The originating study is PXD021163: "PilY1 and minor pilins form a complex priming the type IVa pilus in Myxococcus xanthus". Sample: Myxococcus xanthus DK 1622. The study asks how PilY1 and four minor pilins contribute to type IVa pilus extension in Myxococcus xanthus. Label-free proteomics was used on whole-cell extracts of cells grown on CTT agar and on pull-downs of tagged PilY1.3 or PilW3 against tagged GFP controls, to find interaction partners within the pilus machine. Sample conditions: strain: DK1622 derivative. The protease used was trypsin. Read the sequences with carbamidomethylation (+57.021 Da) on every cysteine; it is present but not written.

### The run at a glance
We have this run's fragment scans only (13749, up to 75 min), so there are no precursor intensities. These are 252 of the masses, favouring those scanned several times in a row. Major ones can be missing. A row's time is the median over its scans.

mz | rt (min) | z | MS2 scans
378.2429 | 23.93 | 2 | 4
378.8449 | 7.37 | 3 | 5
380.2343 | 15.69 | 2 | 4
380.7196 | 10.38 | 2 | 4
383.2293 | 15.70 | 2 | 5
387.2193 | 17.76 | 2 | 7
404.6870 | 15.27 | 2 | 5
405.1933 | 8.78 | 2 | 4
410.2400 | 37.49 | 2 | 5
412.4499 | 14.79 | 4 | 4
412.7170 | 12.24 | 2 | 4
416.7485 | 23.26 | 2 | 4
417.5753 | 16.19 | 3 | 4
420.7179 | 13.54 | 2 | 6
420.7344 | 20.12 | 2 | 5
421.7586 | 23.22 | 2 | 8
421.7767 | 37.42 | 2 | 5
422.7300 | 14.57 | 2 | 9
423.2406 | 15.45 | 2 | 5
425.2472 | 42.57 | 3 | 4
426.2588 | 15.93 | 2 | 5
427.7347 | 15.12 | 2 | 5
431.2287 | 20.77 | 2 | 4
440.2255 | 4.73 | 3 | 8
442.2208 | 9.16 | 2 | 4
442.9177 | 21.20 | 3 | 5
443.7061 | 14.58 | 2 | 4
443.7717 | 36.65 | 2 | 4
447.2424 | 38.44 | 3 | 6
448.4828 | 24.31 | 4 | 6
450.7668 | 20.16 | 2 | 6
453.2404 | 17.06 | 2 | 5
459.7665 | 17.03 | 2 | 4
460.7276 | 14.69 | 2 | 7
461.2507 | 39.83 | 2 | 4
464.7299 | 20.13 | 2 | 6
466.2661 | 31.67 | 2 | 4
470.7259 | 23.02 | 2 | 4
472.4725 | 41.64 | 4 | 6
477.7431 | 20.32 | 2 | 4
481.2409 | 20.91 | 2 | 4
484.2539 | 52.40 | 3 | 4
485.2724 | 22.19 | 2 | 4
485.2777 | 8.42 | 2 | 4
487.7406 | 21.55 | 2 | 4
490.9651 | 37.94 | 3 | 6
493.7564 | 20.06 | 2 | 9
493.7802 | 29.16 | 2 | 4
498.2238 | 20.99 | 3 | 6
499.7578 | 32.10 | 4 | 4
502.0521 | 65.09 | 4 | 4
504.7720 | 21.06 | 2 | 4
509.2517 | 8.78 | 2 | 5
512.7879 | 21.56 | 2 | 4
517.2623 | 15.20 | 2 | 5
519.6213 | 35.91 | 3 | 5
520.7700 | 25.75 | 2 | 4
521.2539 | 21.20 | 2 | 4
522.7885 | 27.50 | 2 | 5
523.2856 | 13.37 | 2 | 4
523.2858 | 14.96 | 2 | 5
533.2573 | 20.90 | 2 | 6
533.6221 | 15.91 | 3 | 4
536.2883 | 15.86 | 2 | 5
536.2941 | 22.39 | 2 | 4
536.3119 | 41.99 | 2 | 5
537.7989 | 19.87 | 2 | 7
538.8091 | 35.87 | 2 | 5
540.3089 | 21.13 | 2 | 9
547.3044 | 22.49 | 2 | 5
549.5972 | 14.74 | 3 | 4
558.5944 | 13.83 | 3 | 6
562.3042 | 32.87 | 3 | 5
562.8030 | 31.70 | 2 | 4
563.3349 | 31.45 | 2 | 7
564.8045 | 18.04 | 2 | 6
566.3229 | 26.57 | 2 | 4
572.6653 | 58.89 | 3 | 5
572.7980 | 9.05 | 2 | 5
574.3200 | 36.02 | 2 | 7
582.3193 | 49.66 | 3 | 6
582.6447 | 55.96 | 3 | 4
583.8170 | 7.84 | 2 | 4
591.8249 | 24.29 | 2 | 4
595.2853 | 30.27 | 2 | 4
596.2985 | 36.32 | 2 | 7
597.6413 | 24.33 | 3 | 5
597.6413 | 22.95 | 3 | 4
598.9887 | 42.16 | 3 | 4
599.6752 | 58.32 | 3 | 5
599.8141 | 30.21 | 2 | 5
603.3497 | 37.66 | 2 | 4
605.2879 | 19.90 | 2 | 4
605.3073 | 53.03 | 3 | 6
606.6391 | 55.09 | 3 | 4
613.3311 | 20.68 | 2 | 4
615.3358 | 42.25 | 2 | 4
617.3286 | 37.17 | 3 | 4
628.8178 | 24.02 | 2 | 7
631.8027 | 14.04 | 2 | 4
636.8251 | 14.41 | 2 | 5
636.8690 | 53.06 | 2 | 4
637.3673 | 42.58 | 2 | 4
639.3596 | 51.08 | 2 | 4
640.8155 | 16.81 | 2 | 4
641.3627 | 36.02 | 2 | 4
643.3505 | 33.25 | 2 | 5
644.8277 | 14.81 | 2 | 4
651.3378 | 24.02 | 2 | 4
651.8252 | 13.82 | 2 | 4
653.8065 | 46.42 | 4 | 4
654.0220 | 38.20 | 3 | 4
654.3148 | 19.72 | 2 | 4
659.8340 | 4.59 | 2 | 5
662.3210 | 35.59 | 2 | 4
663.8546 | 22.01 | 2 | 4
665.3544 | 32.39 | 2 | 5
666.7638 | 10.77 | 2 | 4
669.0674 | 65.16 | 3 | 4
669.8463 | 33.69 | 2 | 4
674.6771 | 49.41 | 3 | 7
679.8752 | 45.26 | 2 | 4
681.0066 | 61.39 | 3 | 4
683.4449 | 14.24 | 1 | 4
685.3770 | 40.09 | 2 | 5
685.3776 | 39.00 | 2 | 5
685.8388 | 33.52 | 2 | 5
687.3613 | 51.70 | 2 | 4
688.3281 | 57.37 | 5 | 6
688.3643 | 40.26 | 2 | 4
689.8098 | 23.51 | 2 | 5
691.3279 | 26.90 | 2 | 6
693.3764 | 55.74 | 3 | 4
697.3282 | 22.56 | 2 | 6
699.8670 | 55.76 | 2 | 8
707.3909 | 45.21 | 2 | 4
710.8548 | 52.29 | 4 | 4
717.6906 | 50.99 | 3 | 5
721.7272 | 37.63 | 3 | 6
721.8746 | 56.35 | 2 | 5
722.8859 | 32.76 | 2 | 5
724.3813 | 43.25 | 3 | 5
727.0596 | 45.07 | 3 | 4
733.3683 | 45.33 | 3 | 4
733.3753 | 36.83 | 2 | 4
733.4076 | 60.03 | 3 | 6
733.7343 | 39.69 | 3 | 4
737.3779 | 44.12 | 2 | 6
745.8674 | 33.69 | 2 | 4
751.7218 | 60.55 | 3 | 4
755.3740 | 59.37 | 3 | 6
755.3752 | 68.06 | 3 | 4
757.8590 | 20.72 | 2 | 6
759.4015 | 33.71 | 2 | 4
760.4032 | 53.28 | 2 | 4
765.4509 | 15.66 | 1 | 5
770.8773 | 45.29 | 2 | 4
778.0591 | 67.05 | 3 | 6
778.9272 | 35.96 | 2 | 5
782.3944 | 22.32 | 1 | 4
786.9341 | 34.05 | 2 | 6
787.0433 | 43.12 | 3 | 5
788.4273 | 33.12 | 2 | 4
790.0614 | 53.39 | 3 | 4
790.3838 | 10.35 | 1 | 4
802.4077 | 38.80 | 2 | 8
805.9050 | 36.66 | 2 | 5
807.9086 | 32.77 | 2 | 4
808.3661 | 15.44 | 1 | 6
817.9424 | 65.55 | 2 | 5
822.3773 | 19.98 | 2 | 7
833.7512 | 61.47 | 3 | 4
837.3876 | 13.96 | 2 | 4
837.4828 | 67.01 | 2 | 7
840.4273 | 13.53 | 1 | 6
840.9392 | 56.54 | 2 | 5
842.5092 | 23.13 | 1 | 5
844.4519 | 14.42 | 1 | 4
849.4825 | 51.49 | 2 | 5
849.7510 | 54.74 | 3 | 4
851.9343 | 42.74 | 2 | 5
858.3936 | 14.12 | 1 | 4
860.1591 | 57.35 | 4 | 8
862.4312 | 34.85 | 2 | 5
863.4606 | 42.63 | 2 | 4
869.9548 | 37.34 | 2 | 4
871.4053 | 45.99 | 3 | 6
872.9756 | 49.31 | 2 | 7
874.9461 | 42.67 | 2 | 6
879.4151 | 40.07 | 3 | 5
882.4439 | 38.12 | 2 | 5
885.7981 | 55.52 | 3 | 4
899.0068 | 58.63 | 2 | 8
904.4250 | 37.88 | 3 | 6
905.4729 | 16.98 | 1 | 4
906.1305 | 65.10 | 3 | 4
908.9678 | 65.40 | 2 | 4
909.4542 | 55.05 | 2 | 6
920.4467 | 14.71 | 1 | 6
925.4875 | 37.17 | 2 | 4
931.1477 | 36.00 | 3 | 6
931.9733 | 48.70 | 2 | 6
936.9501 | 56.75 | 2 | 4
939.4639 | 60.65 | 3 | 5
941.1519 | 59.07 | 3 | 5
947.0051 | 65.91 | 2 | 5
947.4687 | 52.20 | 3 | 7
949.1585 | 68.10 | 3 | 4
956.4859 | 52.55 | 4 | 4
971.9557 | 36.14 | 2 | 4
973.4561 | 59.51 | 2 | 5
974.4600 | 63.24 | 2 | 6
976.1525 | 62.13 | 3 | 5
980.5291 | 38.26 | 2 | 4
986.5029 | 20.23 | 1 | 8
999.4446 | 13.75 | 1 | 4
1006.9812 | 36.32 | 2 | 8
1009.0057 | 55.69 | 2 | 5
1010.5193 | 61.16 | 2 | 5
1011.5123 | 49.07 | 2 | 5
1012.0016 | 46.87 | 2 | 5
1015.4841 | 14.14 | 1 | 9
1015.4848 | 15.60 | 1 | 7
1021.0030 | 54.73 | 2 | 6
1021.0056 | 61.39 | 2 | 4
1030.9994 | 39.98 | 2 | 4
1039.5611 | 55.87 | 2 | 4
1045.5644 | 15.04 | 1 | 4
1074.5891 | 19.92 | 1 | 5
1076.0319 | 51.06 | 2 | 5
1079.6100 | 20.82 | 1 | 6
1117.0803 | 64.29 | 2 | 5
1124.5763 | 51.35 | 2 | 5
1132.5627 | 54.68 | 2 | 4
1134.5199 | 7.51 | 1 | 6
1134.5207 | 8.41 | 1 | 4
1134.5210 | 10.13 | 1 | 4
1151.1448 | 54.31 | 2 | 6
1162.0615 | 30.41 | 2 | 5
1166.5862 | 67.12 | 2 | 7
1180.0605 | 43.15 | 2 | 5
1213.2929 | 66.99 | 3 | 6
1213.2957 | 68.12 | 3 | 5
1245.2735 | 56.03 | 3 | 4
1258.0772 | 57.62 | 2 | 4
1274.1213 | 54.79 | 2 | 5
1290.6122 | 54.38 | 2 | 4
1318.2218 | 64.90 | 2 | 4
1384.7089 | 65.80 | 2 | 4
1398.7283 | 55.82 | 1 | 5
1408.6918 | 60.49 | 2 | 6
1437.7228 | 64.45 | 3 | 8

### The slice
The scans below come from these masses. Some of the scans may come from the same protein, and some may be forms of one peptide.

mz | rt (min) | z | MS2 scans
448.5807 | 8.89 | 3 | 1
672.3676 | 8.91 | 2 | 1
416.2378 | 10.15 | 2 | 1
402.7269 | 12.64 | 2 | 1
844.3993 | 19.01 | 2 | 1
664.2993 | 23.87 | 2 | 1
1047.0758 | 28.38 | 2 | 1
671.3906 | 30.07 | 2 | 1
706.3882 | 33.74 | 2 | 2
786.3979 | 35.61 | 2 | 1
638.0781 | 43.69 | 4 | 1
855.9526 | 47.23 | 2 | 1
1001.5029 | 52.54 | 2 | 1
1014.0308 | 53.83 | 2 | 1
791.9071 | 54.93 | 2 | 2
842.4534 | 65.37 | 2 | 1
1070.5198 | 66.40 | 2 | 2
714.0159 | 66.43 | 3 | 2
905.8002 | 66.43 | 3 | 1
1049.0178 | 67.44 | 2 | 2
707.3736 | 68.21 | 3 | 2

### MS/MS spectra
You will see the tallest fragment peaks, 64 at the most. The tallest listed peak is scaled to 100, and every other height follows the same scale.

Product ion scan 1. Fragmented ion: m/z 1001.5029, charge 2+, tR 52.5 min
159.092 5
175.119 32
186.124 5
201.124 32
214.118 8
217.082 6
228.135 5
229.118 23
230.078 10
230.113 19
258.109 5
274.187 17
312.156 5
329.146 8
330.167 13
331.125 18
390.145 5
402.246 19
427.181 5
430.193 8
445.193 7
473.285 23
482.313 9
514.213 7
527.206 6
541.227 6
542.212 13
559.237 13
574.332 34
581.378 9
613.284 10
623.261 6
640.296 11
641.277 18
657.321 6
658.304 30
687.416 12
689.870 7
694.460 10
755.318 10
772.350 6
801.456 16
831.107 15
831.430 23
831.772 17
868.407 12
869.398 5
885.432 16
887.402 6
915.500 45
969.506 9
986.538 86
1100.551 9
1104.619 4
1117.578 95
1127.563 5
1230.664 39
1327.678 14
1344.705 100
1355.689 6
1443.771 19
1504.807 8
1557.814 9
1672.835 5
Putative peptide: DLTDNVNLMANNLTAQVR
Posterior probability: 99%
Lower-ranked matches: none close
From: histidine kinase (MXAN_6735, Q1CXM1)
Matched peaks: y1 at 175.12; y2 at 274.19; y3 at 402.25; y4 at 473.29; y5 at 574.33; y6 at 687.42; y7 at 801.46; y8 at 915.50; y9 at 986.54; y10 at 1117.58; y11 at 1230.66; y12 at 1344.71; y13 at 1443.77; y14 at 1557.81; y15 at 1672.84; b2 at 229.12; b3 at 330.17; b4 at 445.19; b5 at 559.24; b6 at 658.30; b7 at 772.35; b8 at 885.43; y9-NH3 at 969.51; y10-NH3 at 1100.55; y12-NH3 at 1327.68; b3-H2O at 312.16; b4-H2O at 427.18; b5-H2O at 541.23; b5-NH3 at 542.21; b6-H2O at 640.30; b6-NH3 at 641.28; b7-NH3 at 755.32; b8-NH3 at 868.41; a2 at 201.12; NV-CO internal at 186.12; NV internal at 214.12; TD internal at 217.08; NL internal at 228.14; DN internal at 230.08; DNV internal at 329.15; TDN internal at 331.13; TDNV internal at 430.19

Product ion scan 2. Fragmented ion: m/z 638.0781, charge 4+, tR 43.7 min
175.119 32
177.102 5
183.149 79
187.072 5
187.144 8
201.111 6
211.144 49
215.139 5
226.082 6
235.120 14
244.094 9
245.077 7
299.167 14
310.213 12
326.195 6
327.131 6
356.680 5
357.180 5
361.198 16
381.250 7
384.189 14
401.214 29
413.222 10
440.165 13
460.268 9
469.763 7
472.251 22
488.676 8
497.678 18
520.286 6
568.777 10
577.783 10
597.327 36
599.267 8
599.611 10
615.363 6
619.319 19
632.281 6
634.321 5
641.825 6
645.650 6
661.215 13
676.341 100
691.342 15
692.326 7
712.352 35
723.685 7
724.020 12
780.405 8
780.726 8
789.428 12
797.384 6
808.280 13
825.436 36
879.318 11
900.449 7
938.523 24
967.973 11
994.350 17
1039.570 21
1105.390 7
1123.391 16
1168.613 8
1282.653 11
Putative peptide: PLVAPHHDDATLNETLLDHVWR
Posterior probability: 99%
Lower-ranked matches: none close
From: Oxidoredutase membrane subunit, NrfD family (MXAN_6080, Q1CZF8)
Matched peaks: y1 at 175.12; y2 at 361.20; y3 at 460.27; y4 at 597.33; y4++ at 299.17; y5 at 712.35; y5++ at 356.68; y6 at 825.44; y6++ at 413.22; y7 at 938.52; y7++ at 469.76; y8 at 1039.57; y8++ at 520.29; y9 at 1168.61; y10 at 1282.65; y10++ at 641.83; y16++ at 967.97; y16+++ at 645.65; y18+++ at 723.69; b2 at 211.14; b3 at 310.21; b4 at 381.25; b6 at 615.36; b11++ at 577.78; b12++ at 634.32; b13++ at 691.34; b11-H2O++ at 568.78; b15-H2O++ at 797.38; a2 at 183.15; DA internal at 187.07; TL-CO internal at 187.14; TL internal at 215.14; NE-H2O internal at 226.08; PH internal at 235.12; NE internal at 244.09; y18+++ isotope at 724.02

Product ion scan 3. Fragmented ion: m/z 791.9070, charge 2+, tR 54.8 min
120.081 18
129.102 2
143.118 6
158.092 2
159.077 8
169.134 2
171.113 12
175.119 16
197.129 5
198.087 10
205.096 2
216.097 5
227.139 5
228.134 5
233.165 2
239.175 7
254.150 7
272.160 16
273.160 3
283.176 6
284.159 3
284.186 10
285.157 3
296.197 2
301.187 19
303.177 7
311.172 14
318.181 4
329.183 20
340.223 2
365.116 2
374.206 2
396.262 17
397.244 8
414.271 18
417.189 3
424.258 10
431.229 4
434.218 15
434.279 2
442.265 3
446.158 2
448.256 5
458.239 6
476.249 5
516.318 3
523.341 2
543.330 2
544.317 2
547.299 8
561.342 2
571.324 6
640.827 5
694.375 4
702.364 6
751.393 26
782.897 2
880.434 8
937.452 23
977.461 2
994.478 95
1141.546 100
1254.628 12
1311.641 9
Putative peptide: LGTGLFGGEGFIMQR
Posterior probability: 99%
Lower-ranked matches: none close
From: TIGR00266 family protein (MXAN_0412, Q1DF90)
Matched peaks: y1 at 175.12; y2 at 303.18; y3 at 434.22; y4 at 547.30; y5 at 694.38; y6 at 751.39; y7 at 880.43; y8 at 937.45; y9 at 994.48; y10 at 1141.55; y11 at 1254.63; y12 at 1311.64; b2 at 171.11; b3 at 272.16; b4 at 329.18; b5 at 442.27; y1-NH3 at 158.09; y3-NH3 at 417.19; b3-H2O at 254.15; b4-H2O at 311.17; b5-H2O at 424.26; b6-H2O at 571.32; a2 at 143.12; a4 at 301.19; a5 at 414.27; prec-H2O++ at 782.90; GT internal at 159.08; GTG-H2O internal at 198.09; FG internal at 205.10; GTG internal at 216.10; GLF internal at 318.18; immonium F at 120.08

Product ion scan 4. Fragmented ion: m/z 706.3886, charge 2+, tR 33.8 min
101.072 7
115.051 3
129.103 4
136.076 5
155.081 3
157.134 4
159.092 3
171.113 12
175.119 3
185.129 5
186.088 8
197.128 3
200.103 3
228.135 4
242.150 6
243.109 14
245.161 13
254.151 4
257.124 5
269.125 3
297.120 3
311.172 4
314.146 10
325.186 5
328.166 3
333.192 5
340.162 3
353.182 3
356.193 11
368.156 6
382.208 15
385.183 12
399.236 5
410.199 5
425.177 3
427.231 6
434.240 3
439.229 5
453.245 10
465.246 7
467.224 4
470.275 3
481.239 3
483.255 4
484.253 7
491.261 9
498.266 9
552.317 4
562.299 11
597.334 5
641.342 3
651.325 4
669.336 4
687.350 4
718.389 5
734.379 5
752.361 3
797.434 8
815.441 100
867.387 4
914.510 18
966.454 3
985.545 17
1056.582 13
Putative peptide: LGGQAAVPGVAGTWK
Posterior probability: 99%
Lower-ranked matches: none close
From: histidine kinase (MXAN_6735, Q1CXM1)
Matched peaks: y2 at 333.19; y3 at 434.24; y4 at 491.26; y5 at 562.30; y7 at 718.39; y8 at 815.44; y9 at 914.51; y10 at 985.55; y11 at 1056.58; b2 at 171.11; b3 at 228.14; b4 at 356.19; b5 at 427.23; b6 at 498.27; b7 at 597.33; y1-H2O at 129.10; y8-H2O at 797.43; b6-NH3 at 481.24; b9-NH3 at 734.38; a5 at 399.24; a6 at 470.28; GG internal at 115.05; PG internal at 155.08; GQ internal at 186.09; VP internal at 197.13; QA internal at 200.10; AAV internal at 242.15; GGQ internal at 243.11; VPG internal at 254.15; GQA internal at 257.12; GGQA internal at 314.15; AVPG internal at 325.19; PGVAG internal at 382.21; PGVAGT internal at 483.26; immonium Q at 101.07; immonium W at 159.09

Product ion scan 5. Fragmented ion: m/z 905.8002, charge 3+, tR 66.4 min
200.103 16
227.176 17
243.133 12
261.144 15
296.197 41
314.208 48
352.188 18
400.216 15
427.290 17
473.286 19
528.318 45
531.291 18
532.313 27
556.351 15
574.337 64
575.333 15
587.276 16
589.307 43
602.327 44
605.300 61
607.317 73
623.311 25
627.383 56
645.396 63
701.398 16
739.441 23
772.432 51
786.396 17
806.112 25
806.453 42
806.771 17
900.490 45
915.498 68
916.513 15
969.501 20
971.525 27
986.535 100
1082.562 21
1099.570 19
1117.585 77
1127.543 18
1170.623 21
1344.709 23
Against scan 1, this peptide measures about 713.39 Da heavier. Shared peaks include that scan's y4, y5, y8, y9, y10 and y12.
Putative peptide: GVSGVWKDLTDNVNLMANNLTAQVR
Posterior probability: 90%
Lower-ranked matches: none close
From: histidine kinase (MXAN_6735, Q1CXM1)
Matched peaks: y4 at 473.29; y5 at 574.34; y8 at 915.50; y9 at 986.54; y10 at 1117.59; y12 at 1344.71; b5 at 400.22; y9-NH3 at 969.50; y10-H2O at 1099.57; y11-NH3++ at 607.32

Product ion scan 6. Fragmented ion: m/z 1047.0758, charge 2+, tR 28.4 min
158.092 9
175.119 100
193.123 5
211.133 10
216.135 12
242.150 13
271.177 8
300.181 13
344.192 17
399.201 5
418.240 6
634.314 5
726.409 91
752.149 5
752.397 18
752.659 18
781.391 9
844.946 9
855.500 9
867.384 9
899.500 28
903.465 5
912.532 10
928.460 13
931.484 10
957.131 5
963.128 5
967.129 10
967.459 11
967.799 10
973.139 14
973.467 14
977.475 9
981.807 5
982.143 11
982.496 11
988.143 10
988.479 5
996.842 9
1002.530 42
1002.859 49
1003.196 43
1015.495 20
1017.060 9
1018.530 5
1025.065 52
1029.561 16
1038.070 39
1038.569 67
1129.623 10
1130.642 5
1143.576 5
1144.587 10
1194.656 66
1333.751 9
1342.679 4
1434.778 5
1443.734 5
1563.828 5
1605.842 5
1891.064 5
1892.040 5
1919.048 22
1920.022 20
Putative peptide: IQGTLETRPNAGPAGAATVLR
Posterior probability: 90%
Lower-ranked matches: none close
From: Lipoprotein (MXAN_0235, Q1DFQ7)
Matched peaks: y1 at 175.12; y9 at 855.50; y10 at 912.53; y13 at 1194.66; y15++ at 726.41; b2 at 242.15; b8 at 899.50; b17 at 1605.84; b19++ at 903.47; b20 at 1919.05; y1-NH3 at 158.09; y14-NH3 at 1333.75; y15-NH3 at 1434.78; y16-NH3 at 1563.83; b18-H2O++ at 844.95; a3 at 271.18; prec-H2O++ at 1038.07; prec-NH3++ at 1038.57

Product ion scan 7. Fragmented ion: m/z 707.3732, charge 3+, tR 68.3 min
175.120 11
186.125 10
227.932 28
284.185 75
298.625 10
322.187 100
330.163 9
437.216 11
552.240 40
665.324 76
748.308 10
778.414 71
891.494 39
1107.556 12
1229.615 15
Putative peptide: GKPVTSAMQLSEILLDDFR
Posterior probability: 99%
Lower-ranked matches: none close
From: Aminotransferase (MXAN_3386, Q1D6Z0)
Matched peaks: y1 at 175.12; y2 at 322.19; y3 at 437.22; y4 at 552.24; y5 at 665.32; y6 at 778.41; y7 at 891.49; y9 at 1107.56; b2 at 186.13; b12 at 1229.62

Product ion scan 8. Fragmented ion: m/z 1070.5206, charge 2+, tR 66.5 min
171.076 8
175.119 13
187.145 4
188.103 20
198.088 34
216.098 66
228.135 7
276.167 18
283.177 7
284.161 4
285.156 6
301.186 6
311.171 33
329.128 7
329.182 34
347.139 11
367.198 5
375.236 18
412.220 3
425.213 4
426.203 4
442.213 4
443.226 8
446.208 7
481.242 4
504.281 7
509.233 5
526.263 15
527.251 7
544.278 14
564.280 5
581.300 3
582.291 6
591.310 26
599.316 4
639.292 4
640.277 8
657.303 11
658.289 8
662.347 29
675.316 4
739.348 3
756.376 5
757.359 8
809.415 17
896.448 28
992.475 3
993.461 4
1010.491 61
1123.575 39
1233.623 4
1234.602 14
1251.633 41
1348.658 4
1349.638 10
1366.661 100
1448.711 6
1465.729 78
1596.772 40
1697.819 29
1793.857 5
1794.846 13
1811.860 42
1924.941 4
Putative peptide: NTINTMVDQLNSFASEVTR
Posterior probability: 99%
Lower-ranked matches: none close
From: histidine kinase (MXAN_6735, Q1CXM1)
Matched peaks: y1 at 175.12; y2 at 276.17; y3 at 375.24; y4 at 504.28; y5 at 591.31; y6 at 662.35; y7 at 809.42; y8 at 896.45; y9 at 1010.49; y10 at 1123.58; y11 at 1251.63; y12 at 1366.66; y13 at 1465.73; y14 at 1596.77; y15 at 1697.82; y16 at 1811.86; y17 at 1924.94; b2 at 216.10; b3 at 329.18; b4 at 443.23; b5 at 544.28; b6 at 675.32; y9-H2O at 992.48; y9-NH3 at 993.46; y11-H2O at 1233.62; y11-NH3 at 1234.60; y12-H2O at 1348.66; y12-NH3 at 1349.64; y13-NH3 at 1448.71; y16-H2O at 1793.86; y16-NH3 at 1794.85; b2-H2O at 198.09; b3-H2O at 311.17; b4-H2O at 425.21; b4-NH3 at 426.20; b5-H2O at 526.26; b5-NH3 at 527.25; b6-H2O at 657.30; b6-NH3 at 658.29; b7-H2O at 756.38; b7-NH3 at 757.36; a2 at 188.10; a3 at 301.19; IN internal at 228.14; NTM-H2O internal at 329.13; NTM internal at 347.14; NTMV internal at 446.21

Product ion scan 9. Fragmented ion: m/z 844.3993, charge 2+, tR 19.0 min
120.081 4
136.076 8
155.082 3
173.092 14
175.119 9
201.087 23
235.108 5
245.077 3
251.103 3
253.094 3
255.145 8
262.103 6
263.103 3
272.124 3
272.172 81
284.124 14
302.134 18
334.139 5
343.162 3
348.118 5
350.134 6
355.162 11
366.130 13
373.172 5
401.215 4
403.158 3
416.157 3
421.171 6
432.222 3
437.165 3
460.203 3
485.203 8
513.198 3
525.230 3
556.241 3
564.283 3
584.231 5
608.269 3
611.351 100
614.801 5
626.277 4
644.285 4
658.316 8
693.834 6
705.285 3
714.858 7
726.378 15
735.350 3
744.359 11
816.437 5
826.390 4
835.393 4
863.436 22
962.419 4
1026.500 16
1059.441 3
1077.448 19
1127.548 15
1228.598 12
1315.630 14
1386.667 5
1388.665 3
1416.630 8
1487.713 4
Putative peptide: AETASTTYHDPLEPR
Posterior probability: 99%
Lower-ranked matches: none close
From: Oxidoredutase membrane subunit, NrfD family (MXAN_6080, Q1CZF8)
Matched peaks: y1 at 175.12; y2 at 272.17; y3 at 401.22; y5 at 611.35; y6 at 726.38; y7 at 863.44; y7++ at 432.22; y8 at 1026.50; y9 at 1127.55; y9++ at 564.28; y10 at 1228.60; y10++ at 614.80; y11 at 1315.63; y11++ at 658.32; y12 at 1386.67; y12++ at 693.83; y13 at 1487.71; y13++ at 744.36; b2 at 201.09; b3 at 302.13; b4 at 373.17; b5 at 460.20; b9 at 962.42; b10 at 1077.45; b13 at 1416.63; y2-NH3 at 255.15; y13-H2O++ at 735.35; b3-H2O at 284.12; b4-H2O at 355.16; b10-H2O at 1059.44; a2 at 173.09; prec-H2O++ at 835.39; HD internal at 253.09; YHD internal at 416.16; immonium Y at 136.08

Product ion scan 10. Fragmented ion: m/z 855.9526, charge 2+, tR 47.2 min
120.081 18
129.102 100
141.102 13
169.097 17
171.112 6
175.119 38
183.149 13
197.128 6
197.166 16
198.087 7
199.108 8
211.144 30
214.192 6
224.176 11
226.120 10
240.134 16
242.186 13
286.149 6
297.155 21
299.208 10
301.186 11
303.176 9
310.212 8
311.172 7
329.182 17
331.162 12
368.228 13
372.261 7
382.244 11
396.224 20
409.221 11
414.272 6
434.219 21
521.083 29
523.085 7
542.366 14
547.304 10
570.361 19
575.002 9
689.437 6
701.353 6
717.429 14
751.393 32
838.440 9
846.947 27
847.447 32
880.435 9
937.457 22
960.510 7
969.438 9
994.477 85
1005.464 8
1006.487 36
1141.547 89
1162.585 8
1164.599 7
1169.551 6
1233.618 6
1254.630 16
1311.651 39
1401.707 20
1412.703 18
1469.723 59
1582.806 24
Relative to scan 3, the neutral mass is about 128.09 Da heavier. The peaks in common include scan 3's y4, y6, y7, y8, y9, y10, y11 and y12. Moved by the same mass: scan 3's b2 to 299.21 (b3 here), b5 to 570.36 (b6 here).
Putative peptide: KLGTGLFGGEGFIMQR
Posterior probability: 99%
Lower-ranked matches: none close
From: TIGR00266 family protein (MXAN_0412, Q1DF90)
Matched peaks: y1 at 175.12; y2 at 303.18; y3 at 434.22; y4 at 547.30; y6 at 751.39; y7 at 880.44; y8 at 937.46; y9 at 994.48; y10 at 1141.55; y11 at 1254.63; y12 at 1311.65; y13 at 1412.70; y14 at 1469.72; y15 at 1582.81; b2 at 242.19; b3 at 299.21; b6 at 570.36; b7 at 717.43; b10 at 960.51; b12 at 1164.60; y2-NH3 at 286.15; b2-H2O at 224.18; b4-H2O at 382.24; a2 at 214.19; a6 at 542.37; a7 at 689.44; prec-H2O++ at 846.95; prec-NH3++ at 847.45; LG internal at 171.11; LGTG internal at 329.18; immonium F at 120.08

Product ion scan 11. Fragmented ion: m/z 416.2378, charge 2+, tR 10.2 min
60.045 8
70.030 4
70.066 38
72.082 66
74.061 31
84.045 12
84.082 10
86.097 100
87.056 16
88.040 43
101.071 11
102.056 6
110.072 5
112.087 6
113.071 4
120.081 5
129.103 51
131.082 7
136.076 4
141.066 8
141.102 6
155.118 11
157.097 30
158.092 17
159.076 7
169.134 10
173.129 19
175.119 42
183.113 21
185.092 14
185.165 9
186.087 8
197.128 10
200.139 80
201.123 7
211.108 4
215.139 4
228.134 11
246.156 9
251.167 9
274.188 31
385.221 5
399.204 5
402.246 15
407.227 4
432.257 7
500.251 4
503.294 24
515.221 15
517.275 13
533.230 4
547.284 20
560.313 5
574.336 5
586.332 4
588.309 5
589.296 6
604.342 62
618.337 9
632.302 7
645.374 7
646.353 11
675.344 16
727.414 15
Putative peptide: NLTTQVR
Posterior probability: 98%
Lower-ranked matches: none close
From: histidine kinase (MXAN_6735, Q1CXM1)
Matched peaks: y1 at 175.12; y2 at 274.19; y3 at 402.25; y4 at 503.29; y5 at 604.34; b2 at 228.13; y1-NH3 at 158.09; y3-NH3 at 385.22; y5-H2O at 586.33; b2-NH3 at 211.11; a1 at 87.06; a2 at 200.14; LT-H2O internal at 197.13; LT internal at 215.14; immonium V at 72.08; immonium T at 74.06; immonium Q-NH3 at 84.05; immonium L/I at 86.10; immonium Q at 101.07; immonium R-NH3 at 112.09

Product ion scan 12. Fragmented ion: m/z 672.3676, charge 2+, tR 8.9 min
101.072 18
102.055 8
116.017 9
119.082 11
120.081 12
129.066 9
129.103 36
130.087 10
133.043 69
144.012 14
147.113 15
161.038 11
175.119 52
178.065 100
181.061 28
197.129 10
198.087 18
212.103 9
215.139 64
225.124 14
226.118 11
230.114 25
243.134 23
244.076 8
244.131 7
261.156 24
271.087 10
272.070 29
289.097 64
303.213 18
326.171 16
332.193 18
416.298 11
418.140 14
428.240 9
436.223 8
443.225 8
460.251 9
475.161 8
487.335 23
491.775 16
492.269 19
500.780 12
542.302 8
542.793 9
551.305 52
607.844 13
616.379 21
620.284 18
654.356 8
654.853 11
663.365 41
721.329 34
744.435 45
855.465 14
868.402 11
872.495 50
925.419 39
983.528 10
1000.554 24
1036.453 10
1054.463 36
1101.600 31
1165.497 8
Putative peptide: ELTQQQEALKR
Posterior probability: 99%
Lower-ranked matches: none close
From: histidine kinase (MXAN_6735, Q1CXM1)
Matched peaks: y1 at 175.12; y2 at 303.21; y3 at 416.30; y4 at 487.34; y5 at 616.38; y6 at 744.44; y7 at 872.50; y8 at 1000.55; y8++ at 500.78; y9 at 1101.60; y9++ at 551.31; y10++ at 607.84; b2 at 243.13; y7-NH3 at 855.47; y7-NH3++ at 428.24; y8-NH3 at 983.53; y8-H2O++ at 491.78; y8-NH3++ at 492.27; y9-H2O++ at 542.30; y9-NH3++ at 542.79; b2-H2O at 225.12; b3-H2O at 326.17; a1 at 102.06; a2 at 215.14; prec-H2O++ at 663.37; TQ-H2O internal at 212.10; TQ internal at 230.11; immonium Q at 101.07

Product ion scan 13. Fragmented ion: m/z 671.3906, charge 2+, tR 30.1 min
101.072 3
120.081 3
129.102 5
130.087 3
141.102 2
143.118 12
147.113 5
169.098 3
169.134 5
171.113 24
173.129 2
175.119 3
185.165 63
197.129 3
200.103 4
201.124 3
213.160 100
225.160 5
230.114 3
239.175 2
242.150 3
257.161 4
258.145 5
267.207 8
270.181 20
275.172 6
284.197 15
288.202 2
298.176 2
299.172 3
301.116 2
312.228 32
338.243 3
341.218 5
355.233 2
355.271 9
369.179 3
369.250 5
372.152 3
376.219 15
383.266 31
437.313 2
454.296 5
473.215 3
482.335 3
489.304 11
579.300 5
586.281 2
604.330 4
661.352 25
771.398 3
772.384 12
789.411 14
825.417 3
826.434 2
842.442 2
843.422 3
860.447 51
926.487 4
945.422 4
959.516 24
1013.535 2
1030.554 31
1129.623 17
Putative peptide: VLVAVAQGDLTQK
Posterior probability: 99%
Lower-ranked matches: none close
From: histidine kinase (MXAN_6735, Q1CXM1)
Matched peaks: y1 at 147.11; y2 at 275.17; y3 at 376.22; y4 at 489.30; y5 at 604.33; y6 at 661.35; y7 at 789.41; y8 at 860.45; y9 at 959.52; y10 at 1030.55; y11 at 1129.62; b2 at 213.16; b3 at 312.23; b4 at 383.27; b5 at 482.34; y1-H2O at 129.10; y1-NH3 at 130.09; y2-H2O at 257.16; y2-NH3 at 258.15; y7-H2O at 771.40; y7-NH3 at 772.38; y8-H2O at 842.44; y8-NH3 at 843.42; y10-NH3 at 1013.54; a2 at 185.17; a4 at 355.27; VA-CO internal at 143.12; VA internal at 171.11; AQ internal at 200.10; TQ internal at 230.11; AVA internal at 242.15; VAV internal at 270.18; LVA internal at 284.20; VAQ internal at 299.17; QGD internal at 301.12; VAVA internal at 341.22; AQGD internal at 372.15; immonium Q at 101.07

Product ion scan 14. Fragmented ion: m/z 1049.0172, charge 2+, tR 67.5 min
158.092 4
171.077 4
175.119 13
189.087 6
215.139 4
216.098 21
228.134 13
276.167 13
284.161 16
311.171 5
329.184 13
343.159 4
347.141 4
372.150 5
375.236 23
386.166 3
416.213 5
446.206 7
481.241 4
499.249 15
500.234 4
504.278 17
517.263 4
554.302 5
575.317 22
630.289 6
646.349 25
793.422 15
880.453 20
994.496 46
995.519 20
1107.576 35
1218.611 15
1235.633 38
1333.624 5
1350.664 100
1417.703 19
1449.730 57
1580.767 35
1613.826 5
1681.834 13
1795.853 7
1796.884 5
Putative peptide: STINTMVDQLNSFAAEVTR
Posterior probability: 99%
Lower-ranked matches: none close
From: histidine kinase (MXAN_6735, Q1CXM1)
Matched peaks: y1 at 175.12; y2 at 276.17; y3 at 375.24; y4 at 504.28; y5 at 575.32; y6 at 646.35; y7 at 793.42; y8 at 880.45; y9 at 994.50; y10 at 1107.58; y10++ at 554.30; y11 at 1235.63; y12 at 1350.66; y13 at 1449.73; y14 at 1580.77; y15 at 1681.83; y16 at 1795.85; b2 at 189.09; b4 at 416.21; b5 at 517.26; y1-NH3 at 158.09; y11-NH3 at 1218.61; y12-NH3 at 1333.62; b2-H2O at 171.08; b3-H2O at 284.16; b5-H2O at 499.25; b5-NH3 at 500.23; b6-H2O at 630.29; TI internal at 215.14; NT internal at 216.10; IN internal at 228.13; TIN-H2O internal at 311.17; TIN internal at 329.18; VDQ internal at 343.16; NTM internal at 347.14; NTMV internal at 446.21

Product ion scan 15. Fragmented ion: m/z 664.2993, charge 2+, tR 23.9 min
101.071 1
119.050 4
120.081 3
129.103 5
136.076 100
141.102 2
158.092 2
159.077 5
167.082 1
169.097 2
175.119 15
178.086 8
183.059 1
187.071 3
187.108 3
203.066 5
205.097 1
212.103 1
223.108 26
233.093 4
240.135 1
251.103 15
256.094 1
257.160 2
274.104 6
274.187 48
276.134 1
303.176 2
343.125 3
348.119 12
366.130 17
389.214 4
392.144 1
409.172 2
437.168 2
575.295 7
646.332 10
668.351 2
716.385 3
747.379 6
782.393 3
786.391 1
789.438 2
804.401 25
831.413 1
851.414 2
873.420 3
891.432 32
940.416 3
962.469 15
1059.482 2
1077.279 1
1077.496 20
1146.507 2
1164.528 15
Putative peptide: YSDASGTAWDVR
Posterior probability: 99%
Lower-ranked matches: none close
From: Lipoprotein (MXAN_1426, Q1DCE0)
Matched peaks: y1 at 175.12; y2 at 274.19; y3 at 389.21; y4 at 575.30; y5 at 646.33; y6 at 747.38; y7 at 804.40; y8 at 891.43; y9 at 962.47; y10 at 1077.50; y11 at 1164.53; b2 at 251.10; b3 at 366.13; b4 at 437.17; y1-NH3 at 158.09; y2-NH3 at 257.16; y7-H2O at 786.39; y8-H2O at 873.42; y10-H2O at 1059.48; b2-H2O at 233.09; b3-H2O at 348.12; a2 at 223.11; a4 at 409.17; AS internal at 159.08; DA internal at 187.07; SD internal at 203.07; SDA-H2O internal at 256.09; SDA internal at 274.10; immonium Y at 136.08

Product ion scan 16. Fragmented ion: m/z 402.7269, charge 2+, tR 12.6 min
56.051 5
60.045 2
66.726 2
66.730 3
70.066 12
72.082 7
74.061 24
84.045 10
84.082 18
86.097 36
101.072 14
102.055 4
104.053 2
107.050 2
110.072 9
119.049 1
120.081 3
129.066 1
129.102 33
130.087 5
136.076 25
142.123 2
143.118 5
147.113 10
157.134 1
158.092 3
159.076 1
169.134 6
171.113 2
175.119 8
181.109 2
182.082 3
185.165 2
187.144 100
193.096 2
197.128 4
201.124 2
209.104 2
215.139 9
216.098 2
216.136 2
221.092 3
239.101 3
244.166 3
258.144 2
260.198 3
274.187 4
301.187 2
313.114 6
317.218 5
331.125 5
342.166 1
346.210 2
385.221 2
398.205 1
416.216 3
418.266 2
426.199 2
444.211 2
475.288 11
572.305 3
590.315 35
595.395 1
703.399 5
Putative peptide: TLDGTGLK
Posterior probability: 99%
Lower-ranked matches: none close
From: Lipoprotein (MXAN_0235, Q1DFQ7)
Matched peaks: y1 at 147.11; y2 at 260.20; y3 at 317.22; y4 at 418.27; y5 at 475.29; y6 at 590.32; y7 at 703.40; b2 at 215.14; y1-H2O at 129.10; y1-NH3 at 130.09; y4-NH3++ at 201.12; y6-H2O at 572.31; b2-H2O at 197.13; a1 at 74.06; a2 at 187.14; GL-CO internal at 143.12; GT internal at 159.08; GL internal at 171.11; GTG internal at 216.10; DGTG internal at 331.13; immonium K-NH3 at 84.08; immonium L/I at 86.10

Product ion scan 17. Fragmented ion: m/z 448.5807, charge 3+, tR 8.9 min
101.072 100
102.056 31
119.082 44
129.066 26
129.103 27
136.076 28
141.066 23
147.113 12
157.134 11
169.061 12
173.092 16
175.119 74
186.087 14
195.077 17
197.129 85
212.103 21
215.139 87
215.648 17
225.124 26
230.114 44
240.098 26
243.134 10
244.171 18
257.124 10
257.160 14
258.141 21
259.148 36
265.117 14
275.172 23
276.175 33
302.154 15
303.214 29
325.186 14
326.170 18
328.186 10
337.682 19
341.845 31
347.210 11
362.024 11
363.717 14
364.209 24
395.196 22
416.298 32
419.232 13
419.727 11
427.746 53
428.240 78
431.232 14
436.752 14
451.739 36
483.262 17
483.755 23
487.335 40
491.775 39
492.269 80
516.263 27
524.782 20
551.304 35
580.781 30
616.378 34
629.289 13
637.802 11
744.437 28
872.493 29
The same neutral mass as scan 12, in a different charge state and at about the same time. Recurring here: that scan's y1, y2, y3, y4, y5, y6, y7 and y9++.
Putative peptide: ELTQQQEALKR
Posterior probability: 99%
Lower-ranked matches: none close
From: histidine kinase (MXAN_6735, Q1CXM1)
Matched peaks: y1 at 175.12; y2 at 303.21; y3 at 416.30; y4 at 487.34; y4++ at 244.17; y5 at 616.38; y6 at 744.44; y7 at 872.49; y7++ at 436.75; y9++ at 551.30; b2 at 243.13; y6-H2O++ at 363.72; y6-NH3++ at 364.21; y7-H2O++ at 427.75; y7-NH3++ at 428.24; y8-H2O++ at 491.78; y8-NH3++ at 492.27; b2-H2O at 225.12; b3-H2O at 326.17; a1 at 102.06; a2 at 215.14; TQ-H2O internal at 212.10; TQ internal at 230.11; QQ internal at 257.12; immonium Q at 101.07

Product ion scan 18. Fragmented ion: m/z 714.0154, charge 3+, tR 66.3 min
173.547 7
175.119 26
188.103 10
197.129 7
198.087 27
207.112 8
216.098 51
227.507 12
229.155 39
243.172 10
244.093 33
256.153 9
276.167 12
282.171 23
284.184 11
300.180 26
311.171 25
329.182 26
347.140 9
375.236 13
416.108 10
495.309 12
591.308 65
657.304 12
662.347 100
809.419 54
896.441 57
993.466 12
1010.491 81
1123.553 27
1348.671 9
The same neutral mass as scan 8, in a different charge state and at about the same time. The peaks in common include that scan's y1, y2, y3, y5, y6, y7, y8 and y9.
Putative peptide: NTINTMVDQLNSFASEVTR
Posterior probability: 99%
Lower-ranked matches: none close
From: histidine kinase (MXAN_6735, Q1CXM1)
Matched peaks: y1 at 175.12; y2 at 276.17; y3 at 375.24; y5 at 591.31; y6 at 662.35; y7 at 809.42; y8 at 896.44; y9 at 1010.49; b2 at 216.10; b3 at 329.18; y9-NH3 at 993.47; b2-H2O at 198.09; b3-H2O at 311.17; b6-H2O at 657.30; a2 at 188.10; DQ internal at 244.09; NTM internal at 347.14

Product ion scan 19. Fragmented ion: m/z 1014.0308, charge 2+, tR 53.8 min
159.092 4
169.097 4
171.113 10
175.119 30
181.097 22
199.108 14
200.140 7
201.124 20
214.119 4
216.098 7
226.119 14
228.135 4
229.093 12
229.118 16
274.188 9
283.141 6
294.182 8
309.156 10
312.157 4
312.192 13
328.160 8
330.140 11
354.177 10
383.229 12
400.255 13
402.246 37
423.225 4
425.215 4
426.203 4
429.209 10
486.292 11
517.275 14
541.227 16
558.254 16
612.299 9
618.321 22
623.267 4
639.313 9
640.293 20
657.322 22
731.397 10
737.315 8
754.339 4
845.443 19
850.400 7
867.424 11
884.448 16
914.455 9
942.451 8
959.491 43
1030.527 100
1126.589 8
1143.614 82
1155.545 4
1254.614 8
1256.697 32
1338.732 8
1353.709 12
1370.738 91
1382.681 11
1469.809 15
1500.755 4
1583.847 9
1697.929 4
Putative peptide: DLTNNVNLLANNLTDQVR
Posterior probability: 99%
Lower-ranked matches: none close
From: histidine kinase (MXAN_6735, Q1CXM1)
Matched peaks: y1 at 175.12; y2 at 274.19; y3 at 402.25; y4 at 517.28; y5 at 618.32; y7 at 845.44; y8 at 959.49; y9 at 1030.53; y10 at 1143.61; y11 at 1256.70; y12 at 1370.74; y13 at 1469.81; y14 at 1583.85; b2 at 229.12; b5 at 558.25; b6 at 657.32; b8 at 884.45; y10-NH3 at 1126.59; y12-NH3 at 1353.71; b3-H2O at 312.16; b4-H2O at 426.20; b5-NH3 at 541.23; b6-H2O at 639.31; b6-NH3 at 640.29; b7-NH3 at 754.34; b8-NH3 at 867.42; a2 at 201.12; NL-CO internal at 200.14; NV internal at 214.12; TN internal at 216.10; NL internal at 228.14; NN internal at 229.09; NNV internal at 328.16; TNN internal at 330.14; TNNV internal at 429.21

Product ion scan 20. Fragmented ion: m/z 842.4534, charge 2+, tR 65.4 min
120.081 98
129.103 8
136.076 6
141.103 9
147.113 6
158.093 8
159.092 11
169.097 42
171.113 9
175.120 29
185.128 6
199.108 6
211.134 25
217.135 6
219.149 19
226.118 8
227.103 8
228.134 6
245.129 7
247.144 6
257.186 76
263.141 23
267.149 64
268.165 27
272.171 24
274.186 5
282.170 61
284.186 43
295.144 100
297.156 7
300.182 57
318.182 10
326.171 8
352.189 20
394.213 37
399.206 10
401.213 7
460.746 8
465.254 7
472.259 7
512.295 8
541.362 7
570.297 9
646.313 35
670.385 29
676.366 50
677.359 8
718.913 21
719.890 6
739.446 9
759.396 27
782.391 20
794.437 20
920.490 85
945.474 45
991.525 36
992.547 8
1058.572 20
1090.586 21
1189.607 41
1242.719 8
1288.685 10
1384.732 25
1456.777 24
Putative peptide: AGVPAVMLWLGSTEPR
Posterior probability: 90%
Lower-ranked matches: none close
From: M20 (Carboxypeptidase Ss1) subfamily protein (MXAN_5097, Q1D272)
Matched peaks: y1 at 175.12; y2 at 272.17; y3 at 401.21; y6 at 646.31; y7 at 759.40; y8 at 945.47; y9 at 1058.57; y10 at 1189.61; y11 at 1288.69; y13 at 1456.78; b3 at 228.13; y1-NH3 at 158.09; y13-H2O++ at 719.89; immonium W at 159.09

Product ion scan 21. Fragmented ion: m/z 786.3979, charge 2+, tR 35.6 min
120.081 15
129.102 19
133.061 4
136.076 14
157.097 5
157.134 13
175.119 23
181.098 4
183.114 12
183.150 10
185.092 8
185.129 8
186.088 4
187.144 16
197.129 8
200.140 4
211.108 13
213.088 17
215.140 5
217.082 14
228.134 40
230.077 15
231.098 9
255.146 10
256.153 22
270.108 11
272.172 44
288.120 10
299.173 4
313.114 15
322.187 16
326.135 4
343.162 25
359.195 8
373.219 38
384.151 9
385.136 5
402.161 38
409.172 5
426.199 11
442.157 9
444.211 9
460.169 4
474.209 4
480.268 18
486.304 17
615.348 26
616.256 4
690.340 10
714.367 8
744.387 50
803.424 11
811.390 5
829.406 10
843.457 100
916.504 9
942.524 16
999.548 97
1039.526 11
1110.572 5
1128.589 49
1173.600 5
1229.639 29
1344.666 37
Putative peptide: INDTEGVVEEITPR
Posterior probability: 99%
Lower-ranked matches: none close
From: Transporter, small conductance mechanosensitive ion channel (MscS) family (MXAN_0606, Q1DEP9)
Matched peaks: y1 at 175.12; y2 at 272.17; y3 at 373.22; y4 at 486.30; y5 at 615.35; y6 at 744.39; y7 at 843.46; y8 at 942.52; y9 at 999.55; y10 at 1128.59; y11 at 1229.64; y12 at 1344.67; b2 at 228.13; b3 at 343.16; b4 at 444.21; y2-NH3 at 255.15; y10-H2O at 1110.57; b2-NH3 at 211.11; b3-NH3 at 326.14; b4-H2O at 426.20; b8-NH3 at 811.39; a2 at 200.14; GV-CO internal at 129.10; GV internal at 157.10; IT-CO internal at 187.14; IT-H2O internal at 197.13; TE-H2O internal at 213.09; IT internal at 215.14; DT internal at 217.08; ND internal at 230.08; TE internal at 231.10; TEG-H2O internal at 270.11; TEG internal at 288.12; NDTE internal at 460.17

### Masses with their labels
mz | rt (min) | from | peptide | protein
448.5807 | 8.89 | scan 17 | ELTQQQEALKR | histidine kinase (Q1CXM1)
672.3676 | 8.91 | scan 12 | ELTQQQEALKR | histidine kinase (Q1CXM1)
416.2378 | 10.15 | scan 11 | NLTTQVR | histidine kinase (Q1CXM1)
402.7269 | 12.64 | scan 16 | TLDGTGLK | Lipoprotein (Q1DFQ7)
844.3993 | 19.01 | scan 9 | AETASTTYHDPLEPR | Oxidoredutase membrane subunit, NrfD family (Q1CZF8)
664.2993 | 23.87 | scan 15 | YSDASGTAWDVR | Lipoprotein (Q1DCE0)
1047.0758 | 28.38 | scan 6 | IQGTLETRPNAGPAGAATVLR | Lipoprotein (Q1DFQ7)
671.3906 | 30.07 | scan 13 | VLVAVAQGDLTQK | histidine kinase (Q1CXM1)
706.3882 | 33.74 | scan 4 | LGGQAAVPGVAGTWK | histidine kinase (Q1CXM1)
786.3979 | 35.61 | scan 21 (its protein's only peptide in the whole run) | INDTEGVVEEITPR | Transporter, small conductance mechanosensitive ion channel (MscS) family (Q1DEP9) (rests on one peptide)
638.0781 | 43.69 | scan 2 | PLVAPHHDDATLNETLLDHVWR | Oxidoredutase membrane subunit, NrfD family (Q1CZF8)
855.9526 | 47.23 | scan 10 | KLGTGLFGGEGFIMQR | TIGR00266 family protein (Q1DF90)
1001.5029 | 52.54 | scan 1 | DLTDNVNLMANNLTAQVR | histidine kinase (Q1CXM1)
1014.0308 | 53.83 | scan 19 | DLTNNVNLLANNLTDQVR | histidine kinase (Q1CXM1)
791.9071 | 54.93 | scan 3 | LGTGLFGGEGFIMQR | TIGR00266 family protein (Q1DF90)
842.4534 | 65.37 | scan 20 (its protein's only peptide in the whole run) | AGVPAVMLWLGSTEPR | M20 (Carboxypeptidase Ss1) subfamily protein (Q1D272) (rests on one peptide)
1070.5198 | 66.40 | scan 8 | NTINTMVDQLNSFASEVTR | histidine kinase (Q1CXM1)
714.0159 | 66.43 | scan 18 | NTINTMVDQLNSFASEVTR | histidine kinase (Q1CXM1)
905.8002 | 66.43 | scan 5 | GVSGVWKDLTDNVNLMANNLTAQVR | histidine kinase (Q1CXM1)
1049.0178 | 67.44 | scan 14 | STINTMVDQLNSFAAEVTR | histidine kinase (Q1CXM1)
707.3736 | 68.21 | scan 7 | GKPVTSAMQLSEILLDDFR | Aminotransferase (Q1D6Z0)

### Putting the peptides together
- Scans 1, 4, 5, 8, 11, 12, 13, 14, 17, 18 and 19: 9 peptides of histidine kinase (MXAN_6735, Q1CXM1). These scans cover residues 194-206, 262-286, 372-378, 593-611, 729-746, 777-795, 1082-1096 and 1717-1727 of its 2478 residues.
- Scans 2 and 9: 2 peptides of Oxidoredutase membrane subunit, NrfD family (MXAN_6080, Q1CZF8). These scans cover residues 2-38 of its 479 residues.
- Scans 3 and 10: 2 peptides of TIGR00266 family protein (MXAN_0412, Q1DF90). These scans cover residues 137-152 of its 265 residues.
- Scans 6 and 16: 2 peptides of Lipoprotein (MXAN_0235, Q1DFQ7). These scans cover residues 119-147 of its 153 residues.